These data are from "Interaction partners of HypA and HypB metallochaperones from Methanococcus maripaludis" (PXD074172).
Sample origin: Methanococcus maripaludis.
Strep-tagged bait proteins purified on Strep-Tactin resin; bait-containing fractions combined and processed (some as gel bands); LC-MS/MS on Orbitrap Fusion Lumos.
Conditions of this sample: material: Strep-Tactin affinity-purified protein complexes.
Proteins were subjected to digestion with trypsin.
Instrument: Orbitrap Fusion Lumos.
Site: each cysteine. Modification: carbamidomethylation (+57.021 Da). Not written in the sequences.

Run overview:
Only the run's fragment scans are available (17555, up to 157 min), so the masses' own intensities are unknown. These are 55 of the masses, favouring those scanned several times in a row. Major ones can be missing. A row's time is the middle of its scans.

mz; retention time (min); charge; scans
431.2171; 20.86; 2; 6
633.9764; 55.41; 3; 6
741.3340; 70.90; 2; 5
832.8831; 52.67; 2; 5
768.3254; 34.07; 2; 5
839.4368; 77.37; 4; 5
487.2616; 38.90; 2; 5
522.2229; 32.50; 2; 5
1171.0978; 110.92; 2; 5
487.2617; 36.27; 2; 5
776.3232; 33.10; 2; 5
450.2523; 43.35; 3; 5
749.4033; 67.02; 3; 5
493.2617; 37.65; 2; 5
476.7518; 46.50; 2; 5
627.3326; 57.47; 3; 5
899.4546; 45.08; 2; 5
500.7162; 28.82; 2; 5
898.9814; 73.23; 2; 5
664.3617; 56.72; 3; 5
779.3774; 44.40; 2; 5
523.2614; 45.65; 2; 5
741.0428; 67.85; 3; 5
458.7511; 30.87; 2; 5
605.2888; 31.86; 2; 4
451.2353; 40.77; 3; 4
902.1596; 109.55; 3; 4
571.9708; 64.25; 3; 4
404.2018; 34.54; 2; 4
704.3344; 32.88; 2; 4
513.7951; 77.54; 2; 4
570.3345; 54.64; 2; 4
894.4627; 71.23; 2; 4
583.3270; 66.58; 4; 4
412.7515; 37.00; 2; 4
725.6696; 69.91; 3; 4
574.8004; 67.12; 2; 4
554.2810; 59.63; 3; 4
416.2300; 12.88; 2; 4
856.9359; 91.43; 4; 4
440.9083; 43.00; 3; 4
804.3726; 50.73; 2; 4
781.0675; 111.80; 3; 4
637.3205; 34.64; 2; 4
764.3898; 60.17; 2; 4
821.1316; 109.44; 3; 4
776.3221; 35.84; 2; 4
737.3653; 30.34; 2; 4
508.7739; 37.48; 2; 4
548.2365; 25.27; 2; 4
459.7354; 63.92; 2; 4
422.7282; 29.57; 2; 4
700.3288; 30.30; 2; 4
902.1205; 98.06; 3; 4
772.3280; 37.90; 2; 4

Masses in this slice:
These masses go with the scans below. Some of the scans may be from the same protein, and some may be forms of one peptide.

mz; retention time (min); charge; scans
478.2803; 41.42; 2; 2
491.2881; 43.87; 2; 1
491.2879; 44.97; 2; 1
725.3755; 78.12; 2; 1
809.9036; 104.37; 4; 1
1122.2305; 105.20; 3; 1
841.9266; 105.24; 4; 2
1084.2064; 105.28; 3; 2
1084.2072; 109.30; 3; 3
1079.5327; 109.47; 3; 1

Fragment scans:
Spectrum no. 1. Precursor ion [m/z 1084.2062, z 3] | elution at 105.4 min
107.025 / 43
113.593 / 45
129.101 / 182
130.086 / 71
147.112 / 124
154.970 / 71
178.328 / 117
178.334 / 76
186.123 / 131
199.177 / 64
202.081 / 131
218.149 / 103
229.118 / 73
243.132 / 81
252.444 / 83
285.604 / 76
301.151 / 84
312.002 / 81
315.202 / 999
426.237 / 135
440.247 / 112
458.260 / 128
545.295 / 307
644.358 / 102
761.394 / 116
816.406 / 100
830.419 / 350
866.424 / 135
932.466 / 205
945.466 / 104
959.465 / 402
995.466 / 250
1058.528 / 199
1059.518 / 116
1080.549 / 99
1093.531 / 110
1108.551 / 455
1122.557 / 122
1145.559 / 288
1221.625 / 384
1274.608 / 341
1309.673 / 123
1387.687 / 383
Possible identities: {"KLSFSSSEEIISNVENVLESVEGEVSE(me)PAK": 0.90}
Source protein: A-type ATP synthase subunit I (atpI, Q6LYF2)
Annotated peaks: 129.101 y1-H2O, 130.086 y1-NH3, 147.112 y1, 202.081 int(SN), 218.149 y2, 229.118 int(VE), 243.132 int(EI), 301.151 int(SNV), 315.202 y3, 440.247 y4-H2O, 458.260 y4, 545.295 y5, 644.358 y6, 761.394 b14^2, 830.419 y8, 866.424 b8, 932.466 b17^2, 959.465 y9, 995.466 b9, 1058.528 y10, 1080.549 a10, 1108.551 b10, 1145.559 y11, 1221.625 b11, 1274.608 y12, 1387.687 y13

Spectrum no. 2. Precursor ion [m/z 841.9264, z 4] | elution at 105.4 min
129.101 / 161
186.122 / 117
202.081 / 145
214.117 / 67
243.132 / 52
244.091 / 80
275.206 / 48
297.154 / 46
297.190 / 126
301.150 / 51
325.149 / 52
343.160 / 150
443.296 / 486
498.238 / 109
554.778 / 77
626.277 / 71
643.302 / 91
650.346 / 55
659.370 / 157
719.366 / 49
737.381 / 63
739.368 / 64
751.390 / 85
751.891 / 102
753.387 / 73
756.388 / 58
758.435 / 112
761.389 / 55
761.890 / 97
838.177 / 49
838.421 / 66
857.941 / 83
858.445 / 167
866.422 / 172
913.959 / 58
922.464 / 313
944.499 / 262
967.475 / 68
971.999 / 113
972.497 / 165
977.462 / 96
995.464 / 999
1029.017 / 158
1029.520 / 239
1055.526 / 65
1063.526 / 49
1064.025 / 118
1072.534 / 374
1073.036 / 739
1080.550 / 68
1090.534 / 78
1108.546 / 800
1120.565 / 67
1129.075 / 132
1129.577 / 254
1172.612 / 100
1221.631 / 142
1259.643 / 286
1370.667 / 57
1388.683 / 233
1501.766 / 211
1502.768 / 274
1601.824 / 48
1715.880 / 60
Against scan 1, this peptide measures about 114.08 Da heavier. Shared peaks include that scan's b8, b9, b10, b11 and b14^2. Shifted by that mass: scan 1's y5 to 659.370 (y6 here), y6 to 758.435 (y7 here), y8 to 944.499 (y9 here), y10 to 1172.612 (y11 here), y11 to 1259.643 (y12 here).
Possible identities: {"KLSFSSSEEIISNVENVLESVEGEVSEPAKK": 0.99}
Source protein: A-type ATP synthase subunit I (atpI, Q6LYF2)
Annotated peaks: 129.101 y1-H2O, 186.122 int(NV-CO), 202.081 int(SN), 214.117 int(NV), 243.132 int(EI), 244.091 int(EN), 275.206 y2, 297.190 int(PAK), 301.150 int(SNV), 325.149 int(NVE-H2O), 343.160 int(NVE), 443.296 y4, 498.238 b9^2, 554.778 b10^2, 650.346 b6, 659.370 y6, 719.366 b7-H2O, 737.381 b7, 751.390 y14^2, 751.891 y14^2+i, 758.435 y7, 761.389 b14^2, 761.890 b14^2+i, 857.941 y16^2, 858.445 y16^2+i, 866.422 b8, 913.959 y17-NH3^2, 922.464 y17^2, 944.499 y9, 967.475 a9, 971.999 y18^2, 972.497 y18^2+i, 977.462 b9-H2O, 995.464 b9, 1029.017 y19^2, 1029.520 y19^2+i, 1055.526 y10-H2O, 1063.526 y20-H2O^2, 1064.025 y20-NH3^2, 1072.534 y20^2, 1073.036 y20^2+i, 1080.550 a10, 1090.534 b10-H2O, 1108.546 b10, 1120.565 y21-NH3^2, 1129.075 y21^2, 1129.577 y21^2+i, 1172.612 y11, 1221.631 b11, 1259.643 y12, 1370.667 y13-H2O, 1388.683 y13, 1501.766 y14, 1502.768 y14+i

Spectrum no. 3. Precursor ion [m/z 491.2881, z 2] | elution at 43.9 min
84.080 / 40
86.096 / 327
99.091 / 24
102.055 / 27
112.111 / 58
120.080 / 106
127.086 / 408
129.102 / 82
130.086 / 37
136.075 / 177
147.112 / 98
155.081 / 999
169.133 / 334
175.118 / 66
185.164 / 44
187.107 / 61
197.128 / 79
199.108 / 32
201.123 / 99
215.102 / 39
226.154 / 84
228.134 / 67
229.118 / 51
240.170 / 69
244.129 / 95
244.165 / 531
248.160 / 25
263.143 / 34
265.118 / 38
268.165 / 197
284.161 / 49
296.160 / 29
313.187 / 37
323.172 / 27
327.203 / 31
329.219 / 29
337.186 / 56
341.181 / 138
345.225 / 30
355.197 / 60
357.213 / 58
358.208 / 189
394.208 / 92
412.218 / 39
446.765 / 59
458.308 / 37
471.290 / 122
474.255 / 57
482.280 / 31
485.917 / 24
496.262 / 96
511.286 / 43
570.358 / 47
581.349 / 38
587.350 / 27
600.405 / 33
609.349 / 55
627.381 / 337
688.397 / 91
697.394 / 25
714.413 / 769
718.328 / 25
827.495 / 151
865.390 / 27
Possible identities: {"(+26)-AGLSGVLNPK": 0.90}
Source protein: A-type ATP synthase subunit I (atpI, Q6LYF2)
Annotated peaks: 84.080 K-NH3 immonium, 86.096 L/I immonium, 127.086 a2, 129.102 y1-H2O, 130.086 y1-NH3, 147.112 y1, 155.081 b2, 201.123 int(LS), 226.154 y2-H2O, 228.134 int(LN), 240.170 a3, 244.129 int(SGV), 244.165 y2, 268.165 b3, 327.203 a4, 337.186 b4-H2O, 341.181 y3-NH3, 355.197 b4, 357.213 int(LSGV), 358.208 y3, 394.208 b5-H2O, 412.218 b5, 471.290 y4, 482.280 precursor-H2O^2, 511.286 b6, 570.358 y5, 627.381 y6, 714.413 y7, 827.495 y8

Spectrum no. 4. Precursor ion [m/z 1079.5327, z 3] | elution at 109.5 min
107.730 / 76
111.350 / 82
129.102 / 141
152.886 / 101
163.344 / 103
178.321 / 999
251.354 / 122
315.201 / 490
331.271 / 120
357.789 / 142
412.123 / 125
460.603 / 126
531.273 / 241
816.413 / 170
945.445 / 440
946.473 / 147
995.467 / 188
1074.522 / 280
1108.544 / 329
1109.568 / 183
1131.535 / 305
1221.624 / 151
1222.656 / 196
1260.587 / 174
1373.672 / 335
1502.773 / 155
Against scan 1, the neutral mass is about 14.02 Da lighter. Recurring here: that scan's b9, b10, b11 and y3. Moved by the same mass: scan 1's y5 to 531.273, y8 to 816.413, y9 to 945.445, y11 to 1131.535, y12 to 1260.587.
Possible identities: {"KLSFSSSEEIISNVENVLESVEGEVSEPAK": 0.90}
Source protein: A-type ATP synthase subunit I (atpI, Q6LYF2)
Annotated peaks: 129.102 y1-H2O, 315.201 y3, 531.273 y5, 816.413 y8, 945.445 y9, 995.467 b9, 1108.544 b10, 1131.535 y11, 1221.624 b11, 1260.587 y12, 1373.672 y13

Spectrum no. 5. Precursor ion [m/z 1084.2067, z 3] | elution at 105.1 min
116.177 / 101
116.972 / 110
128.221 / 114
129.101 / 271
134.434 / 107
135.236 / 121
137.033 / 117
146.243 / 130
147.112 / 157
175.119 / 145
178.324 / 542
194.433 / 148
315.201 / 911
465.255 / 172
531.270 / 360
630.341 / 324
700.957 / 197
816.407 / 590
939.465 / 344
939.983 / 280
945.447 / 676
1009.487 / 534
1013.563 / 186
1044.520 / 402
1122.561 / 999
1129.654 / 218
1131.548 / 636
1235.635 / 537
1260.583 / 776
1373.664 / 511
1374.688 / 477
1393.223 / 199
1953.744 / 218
Possible identities: {"KLSFSSSE(me)EIISNVENVLESVEGEVSEPAK": 0.20, "KLSFSSSEE(me)IISNVENVLESVEGEVSEPAK": 0.20}
The fragments leave the site open.
Source protein: A-type ATP synthase subunit I (atpI, Q6LYF2), if the peptide is right
Annotated peaks (top candidate): 129.101 y1-H2O, 147.112 y1, 315.201 y3, 531.270 y5, 630.341 y6, 816.407 y8, 939.465 b17^2, 945.447 y9, 1009.487 b9, 1044.520 y10, 1122.561 b10, 1131.548 y11, 1235.635 b11, 1260.583 y12, 1373.664 y13

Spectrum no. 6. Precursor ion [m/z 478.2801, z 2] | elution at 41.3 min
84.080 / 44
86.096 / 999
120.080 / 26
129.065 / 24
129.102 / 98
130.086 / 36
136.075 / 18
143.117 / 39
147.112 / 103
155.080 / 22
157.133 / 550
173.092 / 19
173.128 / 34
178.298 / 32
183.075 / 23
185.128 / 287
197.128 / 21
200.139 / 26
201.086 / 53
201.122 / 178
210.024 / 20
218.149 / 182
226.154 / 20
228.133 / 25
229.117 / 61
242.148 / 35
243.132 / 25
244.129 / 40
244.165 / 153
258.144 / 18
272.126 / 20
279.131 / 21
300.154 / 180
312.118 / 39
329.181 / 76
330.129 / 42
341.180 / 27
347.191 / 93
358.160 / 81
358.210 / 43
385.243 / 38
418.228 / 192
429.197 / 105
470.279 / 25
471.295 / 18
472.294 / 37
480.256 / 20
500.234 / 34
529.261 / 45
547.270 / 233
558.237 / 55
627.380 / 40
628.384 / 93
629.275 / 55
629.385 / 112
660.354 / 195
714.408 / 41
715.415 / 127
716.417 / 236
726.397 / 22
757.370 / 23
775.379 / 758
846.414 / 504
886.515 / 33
Relative to scan 3, this peptide measures about 26.02 Da lighter. Recurring here: that scan's y1, y2, y3, y4, y6 and y7. Moved by the same mass: that scan's b2 to 129.065, b3 to 242.148, b4 to 329.181.
Possible identities: {"AGLSGVLNPK": 0.99}
Source protein: A-type ATP synthase subunit I (atpI, Q6LYF2)
Annotated peaks: 84.080 K-NH3 immonium, 86.096 L/I immonium, 129.065 b2, 129.102 y1-H2O, 130.086 y1-NH3, 147.112 y1, 226.154 y2-H2O, 242.148 b3, 244.129 int(SGV), 244.165 y2, 258.144 int(GLS), 329.181 b4, 341.180 y3-NH3, 358.210 y3, 471.295 y4, 627.380 y6, 714.408 y7

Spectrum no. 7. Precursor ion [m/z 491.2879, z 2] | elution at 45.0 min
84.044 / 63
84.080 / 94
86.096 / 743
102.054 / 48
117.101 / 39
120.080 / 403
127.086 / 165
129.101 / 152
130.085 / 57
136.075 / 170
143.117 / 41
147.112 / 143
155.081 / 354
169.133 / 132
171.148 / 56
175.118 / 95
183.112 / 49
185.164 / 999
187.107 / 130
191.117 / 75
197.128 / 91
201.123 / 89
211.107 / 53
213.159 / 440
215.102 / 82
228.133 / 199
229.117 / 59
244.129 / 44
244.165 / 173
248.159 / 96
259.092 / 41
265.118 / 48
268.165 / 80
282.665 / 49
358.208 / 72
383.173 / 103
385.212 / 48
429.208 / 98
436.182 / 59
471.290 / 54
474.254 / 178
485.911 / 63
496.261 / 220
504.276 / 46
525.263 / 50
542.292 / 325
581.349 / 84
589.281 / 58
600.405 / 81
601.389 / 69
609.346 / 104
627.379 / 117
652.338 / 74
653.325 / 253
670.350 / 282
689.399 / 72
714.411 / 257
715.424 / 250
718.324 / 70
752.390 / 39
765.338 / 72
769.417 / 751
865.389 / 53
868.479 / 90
Same precursor as scan 3. Recurring here: that scan's b2, b3, y1, y2, y3, y4, y6 and y7.
Possible identities: {"(+26)-AGLSGVLNPK": 0.80}
Source protein: A-type ATP synthase subunit I (atpI, Q6LYF2), if the peptide is right
Annotated peaks: 84.080 K-NH3 immonium, 86.096 L/I immonium, 127.086 a2, 129.101 y1-H2O, 130.085 y1-NH3, 147.112 y1, 155.081 b2, 244.129 int(SGV), 244.165 y2, 268.165 b3, 358.208 y3, 471.290 y4, 627.379 y6, 714.411 y7

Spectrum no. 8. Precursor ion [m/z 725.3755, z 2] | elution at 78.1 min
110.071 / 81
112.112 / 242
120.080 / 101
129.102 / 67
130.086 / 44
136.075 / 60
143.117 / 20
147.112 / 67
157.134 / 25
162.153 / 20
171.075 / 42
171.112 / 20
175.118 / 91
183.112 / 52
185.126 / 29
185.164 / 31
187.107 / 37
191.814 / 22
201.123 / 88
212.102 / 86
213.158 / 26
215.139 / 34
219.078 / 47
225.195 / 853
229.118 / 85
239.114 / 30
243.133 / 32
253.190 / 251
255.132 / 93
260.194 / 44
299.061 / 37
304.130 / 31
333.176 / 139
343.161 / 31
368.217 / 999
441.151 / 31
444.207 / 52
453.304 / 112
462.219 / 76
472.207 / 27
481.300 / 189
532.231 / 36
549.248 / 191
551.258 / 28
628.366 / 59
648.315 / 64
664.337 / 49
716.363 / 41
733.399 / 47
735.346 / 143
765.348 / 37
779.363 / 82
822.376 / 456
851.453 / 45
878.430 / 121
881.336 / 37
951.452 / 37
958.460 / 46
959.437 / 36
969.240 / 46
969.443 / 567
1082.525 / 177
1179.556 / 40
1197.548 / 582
Possible identities: {"(+26)-LLDLFSSVSEGEK": 0.80}
Source protein: A-type ATP synthase subunit I (atpI, Q6LYF2), if the peptide is right
Annotated peaks: 112.112 a1, 120.080 F immonium, 129.102 y1-H2O, 130.086 y1-NH3, 147.112 y1, 187.107 int(SV), 201.123 int(LD-CO), 225.195 a2, 229.118 int(LD), 253.190 b2, 333.176 y3, 368.217 b3, 444.207 y4-H2O, 453.304 a4, 462.219 y4, 481.300 b4, 532.231 y5-NH3, 549.248 y5, 628.366 b5, 648.315 y6, 716.363 precursor-H2O^2, 735.346 y7, 822.376 y8, 951.452 y9-H2O, 969.443 y9, 1082.525 y10, 1179.556 y11-H2O, 1197.548 y11

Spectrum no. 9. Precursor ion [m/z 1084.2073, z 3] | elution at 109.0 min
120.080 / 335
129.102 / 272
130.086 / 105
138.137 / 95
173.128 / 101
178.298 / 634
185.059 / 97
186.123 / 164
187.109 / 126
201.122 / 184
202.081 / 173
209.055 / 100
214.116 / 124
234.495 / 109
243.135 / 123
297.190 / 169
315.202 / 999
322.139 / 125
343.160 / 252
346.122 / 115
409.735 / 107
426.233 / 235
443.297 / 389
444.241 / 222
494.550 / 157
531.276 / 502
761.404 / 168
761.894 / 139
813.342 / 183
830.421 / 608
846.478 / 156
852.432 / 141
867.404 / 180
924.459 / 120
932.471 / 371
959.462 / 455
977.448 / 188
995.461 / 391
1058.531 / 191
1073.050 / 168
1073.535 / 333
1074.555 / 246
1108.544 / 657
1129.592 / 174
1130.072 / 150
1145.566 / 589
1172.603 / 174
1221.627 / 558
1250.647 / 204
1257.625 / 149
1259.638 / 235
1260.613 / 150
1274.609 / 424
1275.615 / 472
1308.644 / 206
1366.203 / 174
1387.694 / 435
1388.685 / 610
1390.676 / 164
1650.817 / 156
Same precursor as scan 1, but 4 min later. A modification may sit on another residue here, which would move the fragments between the two sites. The peaks in common include scan 1's b17^2, y3, y8, y9, y10, y11, y12 and y13.
Possible identities: {"KLSFSSSEEIISNVENVLESVEGE(me)VSEPAK": 0.85}
Source protein: A-type ATP synthase subunit I (atpI, Q6LYF2)
Annotated peaks: 120.080 F immonium, 129.102 y1-H2O, 130.086 y1-NH3, 187.109 int(SV), 201.122 y2-NH3, 202.081 int(SN), 214.116 y4-NH3^2, 243.135 int(EI), 297.190 y3-H2O, 315.202 y3, 322.139 int(SFS), 343.160 int(NVE), 346.122 int(SEE), 426.233 y4-H2O, 444.241 y4, 531.276 y5, 830.421 y8, 932.471 b17^2, 959.462 y9, 977.448 b9-H2O, 995.461 b9, 1058.531 y10, 1108.544 b10, 1145.566 y11, 1221.627 b11, 1257.625 y23^2, 1274.609 y12, 1275.615 y12+i, 1308.644 b12, 1387.694 y13, 1388.685 y13+i, 1650.817 b15

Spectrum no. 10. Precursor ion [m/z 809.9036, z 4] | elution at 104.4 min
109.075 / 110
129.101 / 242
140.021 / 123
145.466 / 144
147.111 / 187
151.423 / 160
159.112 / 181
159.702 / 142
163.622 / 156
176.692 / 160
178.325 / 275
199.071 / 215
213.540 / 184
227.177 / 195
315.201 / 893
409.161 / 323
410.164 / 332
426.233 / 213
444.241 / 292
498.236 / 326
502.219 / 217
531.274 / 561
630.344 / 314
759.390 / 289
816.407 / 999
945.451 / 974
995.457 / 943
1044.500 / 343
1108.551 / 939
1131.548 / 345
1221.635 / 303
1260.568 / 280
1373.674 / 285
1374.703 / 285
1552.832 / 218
Same neutral mass as scan 4, in a different charge state, but 5 min earlier. The peaks in common include that scan's b10, b11, y3, y5, y8, y9, y11 and y13.
Possible identities: {"KLSFSSSEEIISNVENVLESVEGEVSEPAK": 0.90}
Source protein: A-type ATP synthase subunit I (atpI, Q6LYF2)
Annotated peaks: 129.101 y1-H2O, 147.111 y1, 315.201 y3, 426.233 y4-H2O, 444.241 y4, 498.236 b9^2, 531.274 y5, 630.344 y6, 759.390 y7, 816.407 y8, 945.451 y9, 995.457 b9, 1108.551 b10, 1131.548 y11, 1221.635 b11, 1373.674 y13

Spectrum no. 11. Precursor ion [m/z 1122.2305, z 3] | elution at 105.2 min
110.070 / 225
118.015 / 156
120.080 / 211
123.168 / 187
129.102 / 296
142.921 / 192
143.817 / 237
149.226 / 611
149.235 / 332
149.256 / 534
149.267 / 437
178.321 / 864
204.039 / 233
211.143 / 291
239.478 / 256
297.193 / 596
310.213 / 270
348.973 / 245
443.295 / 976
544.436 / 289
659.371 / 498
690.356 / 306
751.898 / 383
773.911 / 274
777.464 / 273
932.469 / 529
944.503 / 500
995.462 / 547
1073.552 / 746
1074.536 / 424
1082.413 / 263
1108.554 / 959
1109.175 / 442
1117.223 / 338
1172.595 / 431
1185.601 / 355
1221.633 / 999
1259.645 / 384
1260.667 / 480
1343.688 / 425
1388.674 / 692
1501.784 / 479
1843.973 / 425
Same neutral mass as scan 2, in a different charge state and at about the same time. Shared peaks include that scan's b11, y4, y6, y9, y11, y12, y13 and y14.
Possible identities: {"KLSFSSSEEIISNVENVLESVEGEVSEPAKK": 0.90}
Source protein: A-type ATP synthase subunit I (atpI, Q6LYF2)
Annotated peaks: 120.080 F immonium, 129.102 y1-H2O, 297.193 int(PAK), 443.295 y4, 659.371 y6, 932.469 b17^2, 944.503 y9, 995.462 b9, 1073.552 y10, 1108.554 b10, 1172.595 y11, 1185.601 y22^2, 1221.633 b11, 1259.645 y12, 1388.674 y13, 1501.784 y14

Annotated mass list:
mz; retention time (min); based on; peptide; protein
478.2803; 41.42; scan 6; AGLSGVLNPK; atpI
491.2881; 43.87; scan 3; (+26)-AGLSGVLNPK; atpI
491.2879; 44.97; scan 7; (+26)-AGLSGVLNPK (uncertain); atpI, if the peptide is right
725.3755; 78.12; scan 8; (+26)-LLDLFSSVSEGEK (uncertain); atpI, if the peptide is right
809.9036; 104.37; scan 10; KLSFSSSEEIISNVENVLESVEGEVSEPAK; atpI
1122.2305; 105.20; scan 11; KLSFSSSEEIISNVENVLESVEGEVSEPAKK; atpI
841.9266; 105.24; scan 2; KLSFSSSEEIISNVENVLESVEGEVSEPAKK; atpI
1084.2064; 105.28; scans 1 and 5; KLSFSSSEEIISNVENVLESVEGEVSE(me)PAK; atpI
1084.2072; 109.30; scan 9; KLSFSSSEEIISNVENVLESVEGE(me)VSEPAK; atpI
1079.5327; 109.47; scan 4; KLSFSSSEEIISNVENVLESVEGEVSEPAK; atpI

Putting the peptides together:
- Scans 1, 2, 3, 4, 6, 9, 10 and 11: 3 peptides of A-type ATP synthase subunit I (atpI, Q6LYF2). These scans cover residues 84-93 and 99-129 of its 686 residues. Scans 5, 7 and 8 may belong here too.